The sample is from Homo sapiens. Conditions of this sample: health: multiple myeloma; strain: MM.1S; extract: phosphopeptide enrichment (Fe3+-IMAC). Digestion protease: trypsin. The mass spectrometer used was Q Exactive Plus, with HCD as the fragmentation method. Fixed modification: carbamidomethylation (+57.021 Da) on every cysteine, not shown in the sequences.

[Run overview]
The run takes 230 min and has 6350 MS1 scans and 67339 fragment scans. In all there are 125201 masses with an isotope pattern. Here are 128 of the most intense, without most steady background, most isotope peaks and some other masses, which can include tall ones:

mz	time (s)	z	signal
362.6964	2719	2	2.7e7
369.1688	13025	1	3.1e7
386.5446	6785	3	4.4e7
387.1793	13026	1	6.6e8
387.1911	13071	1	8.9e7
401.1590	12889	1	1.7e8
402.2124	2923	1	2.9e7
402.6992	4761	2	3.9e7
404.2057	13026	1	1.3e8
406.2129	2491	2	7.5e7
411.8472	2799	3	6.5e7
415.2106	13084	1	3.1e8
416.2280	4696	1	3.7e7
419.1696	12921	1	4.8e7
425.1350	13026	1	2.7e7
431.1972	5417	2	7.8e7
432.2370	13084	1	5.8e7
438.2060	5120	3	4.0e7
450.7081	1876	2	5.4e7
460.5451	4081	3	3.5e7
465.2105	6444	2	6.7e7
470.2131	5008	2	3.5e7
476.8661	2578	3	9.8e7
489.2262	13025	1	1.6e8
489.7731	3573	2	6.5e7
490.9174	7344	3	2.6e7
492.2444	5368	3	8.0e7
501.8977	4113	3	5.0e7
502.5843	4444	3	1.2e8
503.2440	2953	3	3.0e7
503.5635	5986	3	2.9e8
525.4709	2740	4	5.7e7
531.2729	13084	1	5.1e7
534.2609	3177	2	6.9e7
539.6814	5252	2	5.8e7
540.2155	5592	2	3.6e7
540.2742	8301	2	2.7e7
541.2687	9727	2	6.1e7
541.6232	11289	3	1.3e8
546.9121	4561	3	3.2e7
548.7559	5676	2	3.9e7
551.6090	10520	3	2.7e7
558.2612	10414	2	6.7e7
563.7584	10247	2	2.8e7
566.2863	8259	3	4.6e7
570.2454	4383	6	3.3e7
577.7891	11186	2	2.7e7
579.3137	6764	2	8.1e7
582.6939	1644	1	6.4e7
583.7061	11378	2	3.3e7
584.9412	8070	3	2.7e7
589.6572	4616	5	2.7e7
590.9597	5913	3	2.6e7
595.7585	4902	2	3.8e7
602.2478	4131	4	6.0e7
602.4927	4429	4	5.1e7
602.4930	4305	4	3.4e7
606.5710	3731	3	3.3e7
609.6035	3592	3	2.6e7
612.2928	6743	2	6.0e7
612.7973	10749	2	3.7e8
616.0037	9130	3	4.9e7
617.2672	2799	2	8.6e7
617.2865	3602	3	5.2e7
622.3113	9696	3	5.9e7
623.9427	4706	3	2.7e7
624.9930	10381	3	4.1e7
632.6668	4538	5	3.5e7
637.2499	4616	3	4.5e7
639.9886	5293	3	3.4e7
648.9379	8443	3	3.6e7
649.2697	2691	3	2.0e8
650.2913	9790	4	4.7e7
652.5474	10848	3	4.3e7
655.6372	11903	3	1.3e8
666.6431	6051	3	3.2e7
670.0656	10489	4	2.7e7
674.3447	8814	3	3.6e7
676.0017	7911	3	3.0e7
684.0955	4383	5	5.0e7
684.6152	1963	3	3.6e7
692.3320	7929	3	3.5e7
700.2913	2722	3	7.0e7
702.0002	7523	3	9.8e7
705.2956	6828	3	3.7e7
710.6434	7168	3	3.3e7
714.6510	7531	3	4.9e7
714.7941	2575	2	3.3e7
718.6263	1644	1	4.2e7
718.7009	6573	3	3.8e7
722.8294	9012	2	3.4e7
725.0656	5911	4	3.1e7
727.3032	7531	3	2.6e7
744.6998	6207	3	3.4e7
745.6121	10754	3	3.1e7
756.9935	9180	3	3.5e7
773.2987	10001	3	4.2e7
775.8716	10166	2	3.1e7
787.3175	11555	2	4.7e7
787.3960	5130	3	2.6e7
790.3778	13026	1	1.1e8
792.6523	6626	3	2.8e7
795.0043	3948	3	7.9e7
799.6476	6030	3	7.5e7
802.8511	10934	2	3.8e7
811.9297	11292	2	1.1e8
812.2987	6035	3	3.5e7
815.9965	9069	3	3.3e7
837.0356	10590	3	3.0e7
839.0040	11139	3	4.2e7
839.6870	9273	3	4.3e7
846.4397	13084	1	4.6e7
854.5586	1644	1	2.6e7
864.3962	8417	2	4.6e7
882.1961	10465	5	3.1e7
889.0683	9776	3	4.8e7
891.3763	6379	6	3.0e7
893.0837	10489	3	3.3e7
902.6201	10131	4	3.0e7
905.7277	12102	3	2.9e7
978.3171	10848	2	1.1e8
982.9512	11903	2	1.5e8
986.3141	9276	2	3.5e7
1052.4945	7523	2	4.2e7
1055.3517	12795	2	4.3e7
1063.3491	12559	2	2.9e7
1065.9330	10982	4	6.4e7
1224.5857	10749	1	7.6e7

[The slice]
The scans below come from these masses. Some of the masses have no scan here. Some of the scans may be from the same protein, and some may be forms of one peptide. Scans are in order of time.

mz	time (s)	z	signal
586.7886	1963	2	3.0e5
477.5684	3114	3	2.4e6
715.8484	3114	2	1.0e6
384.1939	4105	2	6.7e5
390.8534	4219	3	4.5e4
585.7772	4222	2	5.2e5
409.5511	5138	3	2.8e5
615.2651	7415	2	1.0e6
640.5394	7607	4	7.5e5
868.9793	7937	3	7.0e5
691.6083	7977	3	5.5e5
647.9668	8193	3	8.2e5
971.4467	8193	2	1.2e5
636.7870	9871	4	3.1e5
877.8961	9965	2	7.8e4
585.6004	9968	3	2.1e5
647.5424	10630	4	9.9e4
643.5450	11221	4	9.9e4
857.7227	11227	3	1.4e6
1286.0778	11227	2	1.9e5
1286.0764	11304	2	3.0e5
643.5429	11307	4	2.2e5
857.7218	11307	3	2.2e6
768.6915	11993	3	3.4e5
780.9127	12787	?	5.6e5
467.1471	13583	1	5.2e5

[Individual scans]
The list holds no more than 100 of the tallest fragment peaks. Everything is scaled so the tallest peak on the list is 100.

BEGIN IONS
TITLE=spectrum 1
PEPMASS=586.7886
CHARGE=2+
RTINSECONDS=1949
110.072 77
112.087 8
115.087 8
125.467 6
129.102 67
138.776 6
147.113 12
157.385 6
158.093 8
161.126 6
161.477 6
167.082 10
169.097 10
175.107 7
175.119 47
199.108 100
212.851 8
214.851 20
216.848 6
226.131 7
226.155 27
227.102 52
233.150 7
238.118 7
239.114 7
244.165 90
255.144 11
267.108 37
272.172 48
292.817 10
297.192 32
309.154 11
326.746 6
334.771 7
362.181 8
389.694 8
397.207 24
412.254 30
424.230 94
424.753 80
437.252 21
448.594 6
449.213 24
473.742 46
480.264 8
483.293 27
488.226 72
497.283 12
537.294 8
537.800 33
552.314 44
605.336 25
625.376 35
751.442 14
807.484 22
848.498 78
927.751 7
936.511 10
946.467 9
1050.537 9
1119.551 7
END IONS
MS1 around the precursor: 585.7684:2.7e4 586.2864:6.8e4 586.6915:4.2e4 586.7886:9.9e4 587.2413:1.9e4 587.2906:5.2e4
Peptide matches:
1. PEPAKS[Phospho]APAPK | secure
Source protein: Histone H2B type 1-K (H2BC12, O60814) (or a close relative)
Fragment annotation: 129.102 = y1-H2O, 147.113 = y1, 169.097 = internal PA, 199.108 = a2, 226.155 = y2-H2O, 227.102 = b2, 244.165 = y2, 297.192 = y3-H2O, 389.694 = y7^2, 412.254 = y4, 424.753 = y9-H3PO4^2, 473.742 = y9^2, 483.293 = y5, 537.800 = precursor-H3PO4^2, 552.314 = y6-H3PO4, 751.442 = y8-H3PO4, 848.498 = y9-H3PO4, 946.467 = y9

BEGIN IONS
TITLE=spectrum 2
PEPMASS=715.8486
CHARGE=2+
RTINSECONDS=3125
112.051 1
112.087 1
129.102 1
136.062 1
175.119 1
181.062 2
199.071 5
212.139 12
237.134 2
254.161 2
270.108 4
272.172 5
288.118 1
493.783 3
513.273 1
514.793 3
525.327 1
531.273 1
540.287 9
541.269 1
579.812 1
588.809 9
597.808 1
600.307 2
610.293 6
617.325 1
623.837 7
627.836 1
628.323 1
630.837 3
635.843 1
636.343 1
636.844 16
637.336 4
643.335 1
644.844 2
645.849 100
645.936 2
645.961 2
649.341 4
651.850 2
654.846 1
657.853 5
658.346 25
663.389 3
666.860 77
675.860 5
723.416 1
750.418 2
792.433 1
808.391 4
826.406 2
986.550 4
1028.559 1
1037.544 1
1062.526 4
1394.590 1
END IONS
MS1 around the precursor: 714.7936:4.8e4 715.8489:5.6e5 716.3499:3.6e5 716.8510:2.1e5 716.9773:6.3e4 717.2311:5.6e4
Peptide matches:
1. [Acetyl]-SSAPRS[Phospho]PTPRPR | probable
2. [Acetyl]-SSAPRSPT[Phospho]PRPR | outside chance
Positional isomers that this scan does not fully resolve.
Source protein: Beta-parvin (PARVB, Q9HBI1)
Fragment annotation (best match): 112.087 = R-NH3 immonium, 175.119 = y1, 199.071 = b2-H2O, 254.161 = y2-H2O, 270.108 = b3-H2O, 272.172 = y2, 288.118 = b3, 525.327 = y4, 531.273 = b10-H3PO4^2, 541.269 = b5, 579.812 = b11-H3PO4^2, 610.293 = b6-H3PO4, 666.860 = precursor-H3PO4^2, 723.416 = y6, 808.391 = b8-H3PO4

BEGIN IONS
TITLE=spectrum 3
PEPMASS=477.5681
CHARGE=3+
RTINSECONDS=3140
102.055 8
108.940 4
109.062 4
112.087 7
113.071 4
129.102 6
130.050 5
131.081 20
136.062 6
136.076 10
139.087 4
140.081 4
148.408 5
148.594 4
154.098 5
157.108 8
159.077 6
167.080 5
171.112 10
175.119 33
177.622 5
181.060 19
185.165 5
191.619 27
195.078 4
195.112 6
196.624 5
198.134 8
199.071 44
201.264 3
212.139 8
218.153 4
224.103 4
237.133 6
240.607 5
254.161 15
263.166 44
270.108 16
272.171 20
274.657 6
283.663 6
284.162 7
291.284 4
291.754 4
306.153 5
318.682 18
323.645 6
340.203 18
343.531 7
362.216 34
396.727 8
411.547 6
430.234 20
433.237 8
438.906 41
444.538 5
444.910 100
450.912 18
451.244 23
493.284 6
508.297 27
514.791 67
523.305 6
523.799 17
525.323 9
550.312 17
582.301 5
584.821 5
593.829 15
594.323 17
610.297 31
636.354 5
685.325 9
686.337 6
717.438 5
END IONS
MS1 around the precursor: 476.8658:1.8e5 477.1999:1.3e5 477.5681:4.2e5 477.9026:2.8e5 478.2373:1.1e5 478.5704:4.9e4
Same neutral mass as scan 2, in a different charge state and at about the same time. Shared peaks include scan 2's y1, y2 and y4.
Peptide matches:
1. [Acetyl]-SSAPRS[Phospho]PTPRPR | probable
2. [Acetyl]-SSAPRSPT[Phospho]PRPR | outside chance
Positional isomers that this scan does not fully resolve.
Source protein: Beta-parvin (PARVB, Q9HBI1)
Fragment annotation (best match): 102.055 = a1, 112.087 = R-NH3 immonium, 130.050 = b1, 157.108 = y1-H2O, 175.119 = y1, 199.071 = b2-H2O, 254.161 = y2-H2O, 263.166 = y4^2, 270.108 = b3-H2O, 272.171 = y2, 362.216 = y6^2, 396.727 = y7-H3PO4^2, 444.910 = precursor-H3PO4^3, 508.297 = y4-NH3, 523.305 = y9-H3PO4^2, 525.323 = y4, 610.297 = b6-H3PO4

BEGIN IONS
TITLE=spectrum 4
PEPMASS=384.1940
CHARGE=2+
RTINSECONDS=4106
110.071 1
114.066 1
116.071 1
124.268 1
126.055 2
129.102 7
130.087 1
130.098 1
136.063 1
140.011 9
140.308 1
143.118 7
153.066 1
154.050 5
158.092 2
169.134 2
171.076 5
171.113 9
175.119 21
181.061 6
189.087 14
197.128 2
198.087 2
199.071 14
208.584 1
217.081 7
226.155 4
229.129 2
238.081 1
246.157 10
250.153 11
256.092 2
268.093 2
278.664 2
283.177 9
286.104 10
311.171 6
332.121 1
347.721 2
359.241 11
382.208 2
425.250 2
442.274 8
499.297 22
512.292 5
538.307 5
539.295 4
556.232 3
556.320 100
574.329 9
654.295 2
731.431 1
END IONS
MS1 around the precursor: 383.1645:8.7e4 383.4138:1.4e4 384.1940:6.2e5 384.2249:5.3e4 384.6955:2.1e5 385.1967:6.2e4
Peptide matches:
1. LGGT[Phospho]LAR | secure
Source protein: Beta-parvin (PARVB, Q9HBI1) (or a close relative)
Fragment annotation: 143.118 = a2, 158.092 = y1-NH3, 171.113 = b2, 175.119 = y1, 229.129 = y2-NH3, 246.157 = y2, 250.153 = y5-H3PO4^2, 278.664 = y6-H3PO4^2, 311.171 = b4-H3PO4, 359.241 = y3, 442.274 = y4-H3PO4, 499.297 = y5-H3PO4, 556.320 = y6-H3PO4, 654.295 = y6

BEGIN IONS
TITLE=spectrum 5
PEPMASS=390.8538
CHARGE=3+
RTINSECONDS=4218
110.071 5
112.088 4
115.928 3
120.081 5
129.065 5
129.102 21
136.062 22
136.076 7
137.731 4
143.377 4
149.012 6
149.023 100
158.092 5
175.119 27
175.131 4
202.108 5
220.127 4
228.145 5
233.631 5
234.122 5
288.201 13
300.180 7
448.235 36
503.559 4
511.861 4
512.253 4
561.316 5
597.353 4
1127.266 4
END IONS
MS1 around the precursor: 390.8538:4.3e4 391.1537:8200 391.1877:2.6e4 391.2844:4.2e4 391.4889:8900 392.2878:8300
Peptide matches:
1. RAQS[Phospho]SLCLR | uncertain
2. RAQSS[Phospho]LCLR | uncertain
Positional isomers that this scan does not fully resolve.
Source protein: Coiled-coil domain-containing protein 88B (CCDC88B, A6NC98)
Fragment annotation (best match): 112.088 = R-NH3 immonium, 158.092 = y1-NH3, 175.119 = y1, 228.145 = b2, 288.201 = y2, 448.235 = y3, 512.253 = b5-H3PO4, 561.316 = y4

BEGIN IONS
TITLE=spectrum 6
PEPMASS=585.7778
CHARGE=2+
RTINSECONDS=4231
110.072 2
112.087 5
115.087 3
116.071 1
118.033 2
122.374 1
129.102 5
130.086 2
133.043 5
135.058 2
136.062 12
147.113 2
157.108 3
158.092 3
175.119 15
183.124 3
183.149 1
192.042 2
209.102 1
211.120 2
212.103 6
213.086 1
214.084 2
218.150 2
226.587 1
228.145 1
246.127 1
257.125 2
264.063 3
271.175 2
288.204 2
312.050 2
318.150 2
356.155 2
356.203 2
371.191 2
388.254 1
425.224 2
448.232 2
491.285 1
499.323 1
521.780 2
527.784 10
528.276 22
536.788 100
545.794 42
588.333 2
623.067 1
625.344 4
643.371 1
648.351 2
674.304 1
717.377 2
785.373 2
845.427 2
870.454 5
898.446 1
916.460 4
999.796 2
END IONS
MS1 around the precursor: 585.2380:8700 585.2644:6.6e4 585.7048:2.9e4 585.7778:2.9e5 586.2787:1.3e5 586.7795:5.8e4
Peptide matches:
1. RAQS[Phospho]SLCLR | probable
Source protein: Coiled-coil domain-containing protein 88B (CCDC88B, A6NC98)
Fragment annotation: 112.087 = R-NH3 immonium, 133.043 = C(cam) immonium, 157.108 = y1-H2O, 158.092 = y1-NH3, 175.119 = y1, 211.120 = b2-NH3, 228.145 = b2, 271.175 = y2-NH3, 288.204 = y2, 356.203 = b3, 425.224 = b4-H3PO4, 448.232 = y3, 536.788 = precursor-H3PO4^2, 625.344 = b6-H3PO4, 648.351 = y5, 717.377 = y6-H3PO4, 785.373 = b7-H3PO4, 845.427 = y7-H3PO4, 898.446 = b8-H3PO4, 916.460 = y8-H3PO4

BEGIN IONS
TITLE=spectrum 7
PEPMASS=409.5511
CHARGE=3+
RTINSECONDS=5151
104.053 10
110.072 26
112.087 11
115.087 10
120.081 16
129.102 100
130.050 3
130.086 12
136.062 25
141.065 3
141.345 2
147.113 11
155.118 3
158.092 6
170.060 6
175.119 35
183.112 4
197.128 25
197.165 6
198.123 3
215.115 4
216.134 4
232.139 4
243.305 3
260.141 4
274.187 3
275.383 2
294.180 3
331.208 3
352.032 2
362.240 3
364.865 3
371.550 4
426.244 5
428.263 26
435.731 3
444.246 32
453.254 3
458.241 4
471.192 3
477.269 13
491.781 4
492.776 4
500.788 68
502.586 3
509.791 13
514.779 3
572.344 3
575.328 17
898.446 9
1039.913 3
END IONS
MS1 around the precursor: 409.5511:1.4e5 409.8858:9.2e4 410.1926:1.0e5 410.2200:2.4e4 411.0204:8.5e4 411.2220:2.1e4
Peptide matches:
1. KLS[Phospho]SRFPVGR | favoured
2. KLSS[Phospho]RFPVGR | outside chance
Positional isomers that this scan does not fully resolve.
Source protein: Coiled-coil domain-containing protein 88B (CCDC88B, A6NC98)
Fragment annotation (best match): 112.087 = R-NH3 immonium, 120.081 = F immonium, 158.092 = y1-NH3, 175.119 = y1, 215.115 = y2-NH3, 232.139 = y2, 331.208 = y3, 428.263 = y4, 444.246 = y8-H3PO4^2, 500.788 = y9-H3PO4^2, 575.328 = y5

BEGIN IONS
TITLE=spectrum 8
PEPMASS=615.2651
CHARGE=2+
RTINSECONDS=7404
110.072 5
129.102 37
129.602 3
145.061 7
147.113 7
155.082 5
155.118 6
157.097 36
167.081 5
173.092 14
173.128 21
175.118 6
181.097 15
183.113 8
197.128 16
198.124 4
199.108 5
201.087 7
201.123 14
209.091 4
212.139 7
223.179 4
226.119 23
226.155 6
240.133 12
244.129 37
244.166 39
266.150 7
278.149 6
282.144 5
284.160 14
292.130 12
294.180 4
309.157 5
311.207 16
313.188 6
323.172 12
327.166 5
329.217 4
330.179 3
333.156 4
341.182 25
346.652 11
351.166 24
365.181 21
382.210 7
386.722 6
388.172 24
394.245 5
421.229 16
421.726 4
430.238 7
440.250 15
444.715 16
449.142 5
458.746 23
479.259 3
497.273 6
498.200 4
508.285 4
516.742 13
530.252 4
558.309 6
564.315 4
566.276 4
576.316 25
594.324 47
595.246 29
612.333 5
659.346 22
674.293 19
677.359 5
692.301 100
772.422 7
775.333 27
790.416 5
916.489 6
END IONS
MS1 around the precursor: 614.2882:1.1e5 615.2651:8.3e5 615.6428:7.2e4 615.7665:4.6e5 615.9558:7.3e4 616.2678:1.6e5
Peptide matches:
1. VGSLT[Phospho]PPSS[Phospho]PK | probable
Source protein: AP2-associated protein kinase 1 (AAK1, Q2M2I8)
Fragment annotation: 129.102 = a2, 145.061 = internal GS, 147.113 = y1, 157.097 = b2, 173.128 = internal SL-CO, 183.113 = internal SL-H2O, 201.123 = internal SL, 226.119 = b3-H2O, 226.155 = y2-H2O, 244.129 = b3, 244.166 = y2, 282.144 = internal PPS, 313.188 = y3-H3PO4, 346.652 = y6^2, 388.172 = y7-H3PO4^2, 440.250 = b5-H3PO4, 444.715 = y8-H3PO4^2, 449.142 = internal PPSS[Phospho], 497.273 = y5-H3PO4, 498.200 = y4, 516.742 = y10-H3PO4^2, 566.276 = precursor-H3PO4^2, 594.324 = y6-H3PO4, 595.246 = y5, 674.293 = y6-H2O, 692.301 = y6, 775.333 = y7-H3PO4

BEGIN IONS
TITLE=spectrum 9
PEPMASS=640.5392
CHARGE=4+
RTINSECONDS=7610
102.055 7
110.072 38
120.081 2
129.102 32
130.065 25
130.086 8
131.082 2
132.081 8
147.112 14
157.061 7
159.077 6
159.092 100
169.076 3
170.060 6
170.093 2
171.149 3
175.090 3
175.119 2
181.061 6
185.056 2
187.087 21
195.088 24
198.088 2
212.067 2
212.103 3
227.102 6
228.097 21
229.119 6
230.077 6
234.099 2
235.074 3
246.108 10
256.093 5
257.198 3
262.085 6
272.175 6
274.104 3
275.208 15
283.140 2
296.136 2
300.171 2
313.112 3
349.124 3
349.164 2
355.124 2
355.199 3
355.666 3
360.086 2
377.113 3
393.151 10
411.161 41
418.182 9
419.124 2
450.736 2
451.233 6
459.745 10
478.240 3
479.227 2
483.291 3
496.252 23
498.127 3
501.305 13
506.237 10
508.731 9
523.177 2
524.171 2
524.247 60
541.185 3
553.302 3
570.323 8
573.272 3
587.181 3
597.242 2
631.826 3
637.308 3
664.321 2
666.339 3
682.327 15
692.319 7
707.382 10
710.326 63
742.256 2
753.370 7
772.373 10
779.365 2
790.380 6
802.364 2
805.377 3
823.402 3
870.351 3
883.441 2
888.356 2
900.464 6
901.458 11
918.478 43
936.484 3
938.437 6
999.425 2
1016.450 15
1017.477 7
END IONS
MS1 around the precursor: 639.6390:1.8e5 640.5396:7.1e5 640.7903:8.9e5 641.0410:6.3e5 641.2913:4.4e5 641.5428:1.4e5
Peptide matches:
1. HGTDLWIDNM[Oxidation]SSAVPNHS[Phospho]PEKK | secure
Source protein: ADP-ribosylation factor GTPase-activating protein 2 (ARFGAP2, Q8N6H7)
Fragment annotation: 102.055 = E immonium, 110.072 = H immonium, 129.102 = y1-H2O, 130.086 = y1-NH3, 131.082 = internal GT-CO, 147.112 = y1, 159.077 = internal GT, 159.092 = W immonium, 195.088 = b2, 212.103 = internal PN, 227.102 = internal PE, 228.097 = internal SSA-H2O, 229.119 = internal DL, 230.077 = internal DN, 235.074 = internal M[Oxidation]S, 246.108 = internal SSA, 256.093 = internal GTD-H2O, 257.198 = y2-H2O, 262.085 = internal NM[Oxidation], 272.175 = internal LW-CO, 274.104 = internal GTD, 275.208 = y2, 296.136 = b3, 300.171 = internal LW, 349.164 = internal PNH, 355.199 = internal PEK, 355.666 = b6^2, 377.113 = internal DNM[Oxidation], 393.151 = b4-H2O, 411.161 = b4, 459.745 = y8-H3PO4^2, 483.291 = y4-H2O, 496.252 = a5, 501.305 = y4, 506.237 = b5-H2O, 508.731 = y8^2, 524.247 = b5, 570.323 = y5-H3PO4, 631.826 = y12-H3PO4^2, 637.308 = y11^2, 682.327 = a6, 692.319 = b6-H2O, 707.382 = y6-H3PO4, 710.326 = b6, 742.256 = internal PNHS[Phospho]PE, 823.402 = b7, 918.478 = y8-H3PO4, 938.437 = b8, 999.425 = y8-NH3, 1016.450 = y8

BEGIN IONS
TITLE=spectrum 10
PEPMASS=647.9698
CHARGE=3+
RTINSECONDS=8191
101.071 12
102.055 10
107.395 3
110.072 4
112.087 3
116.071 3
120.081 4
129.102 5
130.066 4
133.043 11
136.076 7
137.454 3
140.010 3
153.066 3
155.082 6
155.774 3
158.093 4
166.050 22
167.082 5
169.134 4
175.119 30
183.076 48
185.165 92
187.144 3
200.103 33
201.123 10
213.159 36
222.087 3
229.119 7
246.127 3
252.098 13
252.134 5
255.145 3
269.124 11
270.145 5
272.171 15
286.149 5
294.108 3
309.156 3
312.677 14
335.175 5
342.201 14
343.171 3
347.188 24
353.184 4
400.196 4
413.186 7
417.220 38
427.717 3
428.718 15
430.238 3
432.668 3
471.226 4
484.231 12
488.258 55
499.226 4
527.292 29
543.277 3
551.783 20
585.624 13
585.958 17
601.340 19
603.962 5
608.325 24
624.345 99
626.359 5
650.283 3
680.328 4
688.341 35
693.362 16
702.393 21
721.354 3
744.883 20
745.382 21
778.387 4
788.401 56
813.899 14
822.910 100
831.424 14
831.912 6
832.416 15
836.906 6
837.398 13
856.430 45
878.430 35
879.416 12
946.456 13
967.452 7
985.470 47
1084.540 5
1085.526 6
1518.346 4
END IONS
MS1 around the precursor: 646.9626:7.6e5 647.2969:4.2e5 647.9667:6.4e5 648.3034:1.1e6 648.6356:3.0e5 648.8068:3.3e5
Peptide matches:
1. AQS[Phospho]SLCLRDETLAGGQR | probable
Source protein: Coiled-coil domain-containing protein 88B (CCDC88B, A6NC98)
Fragment annotation: 101.071 = Q immonium, 102.055 = E immonium, 112.087 = R-NH3 immonium, 133.043 = C(cam) immonium, 158.093 = y1-NH3, 175.119 = y1, 183.076 = b2-NH3, 200.103 = b2, 201.123 = internal SL, 269.124 = b3-H3PO4, 286.149 = y2-NH3, 343.171 = y3-NH3, 400.196 = y4-NH3, 417.220 = y4, 488.258 = y5, 551.783 = y10^2, 601.340 = y6, 608.325 = y11^2, 688.341 = y12^2, 702.393 = y7, 744.883 = y13^2, 745.382 = y13^2 iso1, 788.401 = y14^2, 822.910 = y15-H3PO4^2, 831.424 = y8, 946.456 = y9, 1084.540 = y10-H2O, 1085.526 = y10-NH3

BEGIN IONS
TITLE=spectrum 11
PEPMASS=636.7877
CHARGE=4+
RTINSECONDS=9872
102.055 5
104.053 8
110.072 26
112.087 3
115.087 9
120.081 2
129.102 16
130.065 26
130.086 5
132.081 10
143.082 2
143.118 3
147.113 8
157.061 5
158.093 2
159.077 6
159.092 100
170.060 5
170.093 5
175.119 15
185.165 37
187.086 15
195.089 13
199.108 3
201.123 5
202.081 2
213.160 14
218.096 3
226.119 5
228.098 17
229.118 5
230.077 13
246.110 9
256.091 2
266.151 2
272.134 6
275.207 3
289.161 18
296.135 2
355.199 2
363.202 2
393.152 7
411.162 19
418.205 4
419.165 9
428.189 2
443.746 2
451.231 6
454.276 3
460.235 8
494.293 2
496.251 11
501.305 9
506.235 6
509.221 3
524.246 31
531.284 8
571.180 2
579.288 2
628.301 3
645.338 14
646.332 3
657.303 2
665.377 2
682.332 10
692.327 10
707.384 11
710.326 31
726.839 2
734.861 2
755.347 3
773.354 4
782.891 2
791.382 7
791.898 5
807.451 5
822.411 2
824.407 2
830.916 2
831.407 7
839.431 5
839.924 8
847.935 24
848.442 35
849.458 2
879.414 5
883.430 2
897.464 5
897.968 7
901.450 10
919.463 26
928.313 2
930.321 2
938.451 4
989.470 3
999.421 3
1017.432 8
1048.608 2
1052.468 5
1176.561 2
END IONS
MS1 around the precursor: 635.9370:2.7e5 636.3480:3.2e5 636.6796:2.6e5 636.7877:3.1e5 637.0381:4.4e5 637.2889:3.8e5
Peptide matches:
1. HGTDLWIDNMS[Phospho]SAVPNHSPEKK picked at isotope +1 | uncertain
2. HGTDLWIDNMSS[Phospho]AVPNHSPEKK picked at isotope +1 | outside chance
3. HGTDLWIDN[Deamidated]MS[Phospho]SAVPNHSPEKK | outside chance
4. HGTDLWIDNMS[Phospho]SAVPN[Deamidated]HSPEKK | outside chance
Source protein: ADP-ribosylation factor GTPase-activating protein 2 (ARFGAP2, Q8N6H7)
Fragment annotation (best match): 102.055 = E immonium, 104.053 = M immonium, 110.072 = H immonium, 129.102 = y1-H2O, 130.086 = y1-NH3, 147.113 = y1, 159.092 = W immonium, 195.089 = b2, 275.207 = y2, 296.135 = b3, 355.199 = internal PEK, 363.202 = y6^2, 393.152 = b4-H2O, 411.162 = b4, 460.235 = y8-NH3^2, 496.251 = a5, 501.305 = y4, 506.235 = b5-H2O, 524.246 = b5, 682.332 = a6, 707.384 = y6-H2O, 710.326 = b6, 755.347 = b14-H3PO4^2, 822.411 = y7-NH3, 839.431 = y7, 919.463 = y8-NH3, 1052.468 = b9

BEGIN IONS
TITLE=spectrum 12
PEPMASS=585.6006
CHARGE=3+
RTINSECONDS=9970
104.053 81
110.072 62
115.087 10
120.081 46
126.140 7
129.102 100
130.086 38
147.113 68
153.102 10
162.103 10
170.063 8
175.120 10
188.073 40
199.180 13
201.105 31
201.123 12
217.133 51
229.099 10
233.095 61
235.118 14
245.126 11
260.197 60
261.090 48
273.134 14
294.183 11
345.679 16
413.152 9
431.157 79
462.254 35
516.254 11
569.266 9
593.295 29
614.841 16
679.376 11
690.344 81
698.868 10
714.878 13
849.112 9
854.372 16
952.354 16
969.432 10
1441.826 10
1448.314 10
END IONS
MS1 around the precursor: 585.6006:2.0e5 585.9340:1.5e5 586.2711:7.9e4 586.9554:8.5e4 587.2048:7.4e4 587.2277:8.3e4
Peptide matches:
1. MEVDRS[Phospho]PGLPMSDLK | secure
Source protein: Myosin phosphatase Rho-interacting protein (MPRIP, Q6WCQ1)
Fragment annotation: 104.053 = M immonium, 129.102 = y1-H2O, 130.086 = y1-NH3, 147.113 = y1, 201.105 = internal PM-CO, 229.099 = internal PM, 233.095 = a2, 260.197 = y2, 261.090 = b2, 345.679 = y6^2, 431.157 = internal PMSD, 462.254 = y4, 593.295 = y5, 690.344 = y6, 698.868 = y13-H3PO4^2, 854.372 = b8-H3PO4, 952.354 = b8

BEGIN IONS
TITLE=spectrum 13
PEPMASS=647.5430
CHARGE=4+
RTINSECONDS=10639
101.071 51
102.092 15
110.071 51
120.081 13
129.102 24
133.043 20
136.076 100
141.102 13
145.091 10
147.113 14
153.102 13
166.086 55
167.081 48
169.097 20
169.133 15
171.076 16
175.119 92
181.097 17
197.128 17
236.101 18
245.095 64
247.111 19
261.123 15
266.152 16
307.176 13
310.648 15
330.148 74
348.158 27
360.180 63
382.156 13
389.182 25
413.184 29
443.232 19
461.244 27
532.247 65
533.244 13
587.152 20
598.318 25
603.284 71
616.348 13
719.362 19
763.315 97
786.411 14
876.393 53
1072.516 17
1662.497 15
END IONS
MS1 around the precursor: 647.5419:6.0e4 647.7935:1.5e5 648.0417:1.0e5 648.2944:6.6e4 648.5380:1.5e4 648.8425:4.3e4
Peptide matches:
1. VM[Oxidation]TIPYQPM[Oxidation]PASS[Phospho]PVICAGGQDR | favoured
2. VM[Oxidation]TIPYQPM[Oxidation]PAS[Phospho]SPVICAGGQDR | outside chance
3. VM[Oxidation]TIPY[Phospho]QPM[Oxidation]PASSPVICAGGQDR | outside chance
Positional isomers that this scan does not fully resolve.
Source protein: Poly(rC)-binding protein 1 (PCBP1, Q15365)
Fragment annotation (best match): 101.071 = Q immonium, 133.043 = C(cam) immonium, 136.076 = Y immonium, 141.102 = internal PA-CO, 169.097 = internal PA, 169.133 = internal PV-CO, 175.119 = y1, 197.128 = internal PV, 245.095 = internal PM[Oxidation], 247.111 = b2, 261.123 = internal PY, 330.148 = b3-H2O, 348.158 = b3, 382.156 = y7^2, 389.182 = internal PYQ, 413.184 = internal PM[Oxidation]PA, 443.232 = b4-H2O, 461.244 = b4, 532.247 = y5, 603.284 = y6, 763.315 = y7, 876.393 = y8, 1072.516 = y10

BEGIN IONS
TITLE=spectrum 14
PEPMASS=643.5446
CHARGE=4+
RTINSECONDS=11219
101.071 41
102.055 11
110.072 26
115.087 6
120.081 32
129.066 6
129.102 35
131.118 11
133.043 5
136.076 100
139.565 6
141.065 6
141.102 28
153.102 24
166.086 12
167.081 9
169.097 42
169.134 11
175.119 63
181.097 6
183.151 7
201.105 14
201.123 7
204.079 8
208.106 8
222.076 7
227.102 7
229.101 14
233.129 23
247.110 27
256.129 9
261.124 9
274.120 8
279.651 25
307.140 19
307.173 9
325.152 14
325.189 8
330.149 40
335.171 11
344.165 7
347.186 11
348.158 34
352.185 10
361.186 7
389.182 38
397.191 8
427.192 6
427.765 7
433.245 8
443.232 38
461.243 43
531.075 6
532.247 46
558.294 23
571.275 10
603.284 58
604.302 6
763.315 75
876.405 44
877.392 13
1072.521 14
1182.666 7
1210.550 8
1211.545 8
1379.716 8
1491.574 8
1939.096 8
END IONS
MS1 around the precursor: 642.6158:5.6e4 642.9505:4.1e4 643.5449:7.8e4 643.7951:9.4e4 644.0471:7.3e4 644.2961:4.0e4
Peptide matches:
1. VM[Oxidation]TIPYQPMPASS[Phospho]PVICAGGQDR | probable
2. VM[Oxidation]TIPYQPMPAS[Phospho]SPVICAGGQDR | outside chance
Positional isomers that this scan does not fully resolve.
Source protein: Poly(rC)-binding protein 1 (PCBP1, Q15365)
Fragment annotation (best match): 101.071 = Q immonium, 129.066 = internal AG, 133.043 = C(cam) immonium, 136.076 = Y immonium, 141.102 = internal PA-CO, 169.097 = internal PA, 175.119 = y1, 229.101 = b2-H2O, 233.129 = internal PY-CO, 247.110 = b2, 256.129 = internal PAS, 261.124 = internal PY, 274.120 = internal IC, 330.149 = b3-H2O, 348.158 = b3, 389.182 = internal PYQ, 397.191 = internal PMPA, 433.245 = a4, 443.232 = b4-H2O, 461.243 = b4, 532.247 = y5, 558.294 = b5, 571.275 = y11-H3PO4^2, 603.284 = y6, 763.315 = y7, 876.405 = y8, 1072.521 = y10

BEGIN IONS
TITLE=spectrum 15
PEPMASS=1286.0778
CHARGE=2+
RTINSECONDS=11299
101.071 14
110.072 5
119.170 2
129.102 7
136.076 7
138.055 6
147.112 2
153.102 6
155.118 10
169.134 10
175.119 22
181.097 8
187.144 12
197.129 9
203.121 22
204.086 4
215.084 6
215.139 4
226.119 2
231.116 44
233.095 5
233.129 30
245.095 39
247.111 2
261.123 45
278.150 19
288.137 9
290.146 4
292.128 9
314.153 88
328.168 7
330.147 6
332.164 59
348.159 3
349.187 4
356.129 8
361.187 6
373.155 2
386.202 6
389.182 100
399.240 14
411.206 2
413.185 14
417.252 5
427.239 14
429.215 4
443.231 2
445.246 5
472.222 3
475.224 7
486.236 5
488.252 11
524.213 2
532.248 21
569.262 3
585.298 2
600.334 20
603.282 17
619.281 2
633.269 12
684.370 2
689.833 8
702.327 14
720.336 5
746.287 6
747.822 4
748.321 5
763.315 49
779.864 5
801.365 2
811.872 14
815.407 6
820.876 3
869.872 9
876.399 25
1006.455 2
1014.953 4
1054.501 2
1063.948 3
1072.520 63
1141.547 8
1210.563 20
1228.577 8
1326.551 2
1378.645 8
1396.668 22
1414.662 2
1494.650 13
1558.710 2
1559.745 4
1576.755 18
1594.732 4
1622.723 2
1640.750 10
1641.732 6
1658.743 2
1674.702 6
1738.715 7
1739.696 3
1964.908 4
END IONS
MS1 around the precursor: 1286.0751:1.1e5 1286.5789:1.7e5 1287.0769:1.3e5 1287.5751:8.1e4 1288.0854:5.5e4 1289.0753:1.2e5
The same neutral mass as scan 14, at another charge. A modification may sit on another residue here, which would move the fragments between the two sites. The peaks in common include that scan's y1, y5, y6, y7, y8 and y10.
Peptide matches:
1. VMTIPYQPM[Oxidation]PASS[Phospho]PVICAGGQDR | probable
Source protein: Poly(rC)-binding protein 1 (PCBP1, Q15365)
Fragment annotation: 101.071 = Q immonium, 136.076 = Y immonium, 169.134 = internal PV-CO, 175.119 = y1, 187.144 = internal TI-CO, 197.129 = internal PV, 203.121 = a2, 215.084 = internal MT-H2O, 215.139 = internal TI, 226.119 = internal QP, 231.116 = b2, 233.095 = internal MT, 233.129 = internal PY-CO, 245.095 = internal PM[Oxidation], 261.123 = internal PY, 290.146 = y2, 292.128 = internal YQ, 314.153 = b3-H2O, 332.164 = b3, 373.155 = internal QPM[Oxidation], 389.182 = internal PYQ, 413.185 = internal PM[Oxidation]PA, 417.252 = a4, 427.239 = b4-H2O, 443.231 = internal MTIP, 445.246 = b4, 475.224 = y4, 486.236 = internal PYQP, 532.248 = y5, 603.282 = y6, 633.269 = internal PYQPM[Oxidation], 746.287 = y7-NH3, 747.822 = y14^2, 748.321 = y14^2 iso1, 763.315 = y7, 815.407 = b7-H2O, 820.876 = y16-H3PO4^2, 869.872 = y16^2, 876.399 = y8, 1054.501 = y10-H2O, 1063.948 = y19^2, 1072.520 = y10, 1141.547 = y11-H3PO4, 1228.577 = b11-NH3, 1326.551 = y12, 1396.668 = y14-H3PO4, 1494.650 = y14, 1640.750 = y16-H3PO4, 1738.715 = y16

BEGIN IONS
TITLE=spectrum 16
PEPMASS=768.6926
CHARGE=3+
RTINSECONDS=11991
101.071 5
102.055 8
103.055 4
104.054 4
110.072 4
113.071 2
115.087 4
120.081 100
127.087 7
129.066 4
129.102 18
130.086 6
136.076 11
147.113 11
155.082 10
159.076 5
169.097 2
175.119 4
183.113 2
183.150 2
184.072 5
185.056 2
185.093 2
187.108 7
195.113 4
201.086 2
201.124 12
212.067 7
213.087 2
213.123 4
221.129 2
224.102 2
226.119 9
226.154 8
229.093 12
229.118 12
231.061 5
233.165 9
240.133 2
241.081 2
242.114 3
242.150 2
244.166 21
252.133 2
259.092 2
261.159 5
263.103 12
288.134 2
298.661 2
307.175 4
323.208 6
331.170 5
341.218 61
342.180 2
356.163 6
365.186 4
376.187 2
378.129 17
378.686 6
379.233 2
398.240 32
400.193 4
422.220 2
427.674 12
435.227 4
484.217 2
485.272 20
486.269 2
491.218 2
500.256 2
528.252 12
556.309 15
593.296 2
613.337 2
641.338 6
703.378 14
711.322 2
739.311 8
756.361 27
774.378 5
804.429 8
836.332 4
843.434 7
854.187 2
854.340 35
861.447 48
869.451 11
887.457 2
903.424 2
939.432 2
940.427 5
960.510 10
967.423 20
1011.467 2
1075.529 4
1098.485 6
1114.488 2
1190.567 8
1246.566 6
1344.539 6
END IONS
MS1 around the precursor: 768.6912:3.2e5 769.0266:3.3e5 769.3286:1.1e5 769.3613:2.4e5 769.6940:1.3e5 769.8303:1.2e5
Peptide matches:
1. SSRS[Phospho]QLDLFDDVGTFASGPPK | probable
2. SS[Phospho]RSQLDLFDDVGTFASGPPK | outside chance
Positional isomers that this scan does not fully resolve.
Source protein: ADP-ribosylation factor GTPase-activating protein 2 (ARFGAP2, Q8N6H7)
Fragment annotation (best match): 101.071 = Q immonium, 120.081 = F immonium, 127.087 = internal GP-CO, 129.102 = y1-H2O, 130.086 = y1-NH3, 147.113 = y1, 155.082 = internal GP, 159.076 = internal GT, 195.113 = internal PP, 201.124 = internal LD-CO, 224.102 = internal SGP-H2O, 226.154 = y2-H2O, 229.118 = internal LD, 231.061 = internal DD, 233.165 = internal LF-CO, 242.114 = internal SGP, 242.150 = internal QL, 244.166 = y2, 252.133 = internal GPP, 261.159 = internal LF, 263.103 = internal FD, 323.208 = y3-H2O, 331.170 = b3, 341.218 = y3, 376.187 = internal DLF, 378.129 = internal FDD, 378.686 = b7-H3PO4^2, 398.240 = y4, 400.193 = b4-H3PO4, 422.220 = y9-H2O^2, 427.674 = b7^2, 435.227 = b8-H3PO4^2, 484.217 = b8^2, 485.272 = y5, 528.252 = b5-H3PO4, 556.309 = y6, 641.338 = b6-H3PO4, 703.378 = y7, 711.322 = a6, 739.311 = b6, 756.361 = b7-H3PO4, 774.378 = y15-H2O^2, 804.429 = y8, 836.332 = b7-H2O, 843.434 = y9-H2O, 854.340 = b7, 861.447 = y9, 869.451 = b8-H3PO4, 939.432 = a8, 960.510 = y10, 967.423 = b8, 1114.488 = b9, 1190.567 = y12, 1246.566 = b11-H3PO4, 1344.539 = b11

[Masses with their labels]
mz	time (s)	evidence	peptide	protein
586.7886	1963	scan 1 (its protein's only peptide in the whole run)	PEPAKS[Phospho]APAPK	H2BC12 (or a close relative) (rests on one peptide)
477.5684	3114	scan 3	[Acetyl]-SSAPRS[Phospho]PTPRPR (site uncertain)	PARVB
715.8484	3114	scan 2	[Acetyl]-SSAPRS[Phospho]PTPRPR (site uncertain)	PARVB
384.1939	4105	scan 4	LGGT[Phospho]LAR	PARVB (or a close relative)
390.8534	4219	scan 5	RAQS[Phospho]SLCLR (site uncertain)	CCDC88B
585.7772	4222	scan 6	RAQS[Phospho]SLCLR	CCDC88B
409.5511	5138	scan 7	KLS[Phospho]SRFPVGR (site uncertain)	CCDC88B
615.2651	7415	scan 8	VGSLT[Phospho]PPSS[Phospho]PK	AAK1
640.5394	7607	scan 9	HGTDLWIDNM[Oxidation]SSAVPNHS[Phospho]PEKK	ARFGAP2
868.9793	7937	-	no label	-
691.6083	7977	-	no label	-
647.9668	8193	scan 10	AQS[Phospho]SLCLRDETLAGGQR	CCDC88B
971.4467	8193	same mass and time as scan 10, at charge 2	AQS[Phospho]SLCLRDETLAGGQR	CCDC88B
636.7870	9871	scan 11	HGTDLWIDNMS[Phospho]SAVPNHSPEKK picked at isotope +1 (modification uncertain)	ARFGAP2
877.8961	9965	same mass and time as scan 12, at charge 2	MEVDRS[Phospho]PGLPMSDLK	MPRIP
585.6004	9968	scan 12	MEVDRS[Phospho]PGLPMSDLK	MPRIP
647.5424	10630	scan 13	VM[Oxidation]TIPYQPM[Oxidation]PASS[Phospho]PVICAGGQDR (site uncertain)	PCBP1
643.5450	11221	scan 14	VM[Oxidation]TIPYQPMPASS[Phospho]PVICAGGQDR (site uncertain)	PCBP1
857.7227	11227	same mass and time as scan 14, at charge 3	VM[Oxidation]TIPYQPMPASS[Phospho]PVICAGGQDR (site uncertain)	PCBP1
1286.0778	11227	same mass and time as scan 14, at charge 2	VM[Oxidation]TIPYQPMPASS[Phospho]PVICAGGQDR (site uncertain)	PCBP1
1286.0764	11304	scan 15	VMTIPYQPM[Oxidation]PASS[Phospho]PVICAGGQDR	PCBP1
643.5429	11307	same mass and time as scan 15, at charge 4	VMTIPYQPM[Oxidation]PASS[Phospho]PVICAGGQDR	PCBP1
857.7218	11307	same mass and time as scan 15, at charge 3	VMTIPYQPM[Oxidation]PASS[Phospho]PVICAGGQDR	PCBP1
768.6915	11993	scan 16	SSRS[Phospho]QLDLFDDVGTFASGPPK (site uncertain)	ARFGAP2
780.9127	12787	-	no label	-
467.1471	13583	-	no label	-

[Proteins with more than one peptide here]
- Scans 2, 3 and 4: 2 peptides of Beta-parvin (PARVB, Q9HBI1). These scans cover residues 2-13 and 25-31 of its 364 residues. 1 of the peptides could also come from a close relative.
- Scans 5, 6, 7 and 10: 3 peptides of Coiled-coil domain-containing protein 88B (CCDC88B, A6NC98). These scans cover residues 1376-1393 and 1395-1404 of its 1476 residues.
- Scans 9, 11 and 16: 2 peptides of ADP-ribosylation factor GTPase-activating protein 2 (ARFGAP2, Q8N6H7). These scans cover residues 129-150 and 337-357 of its 521 residues.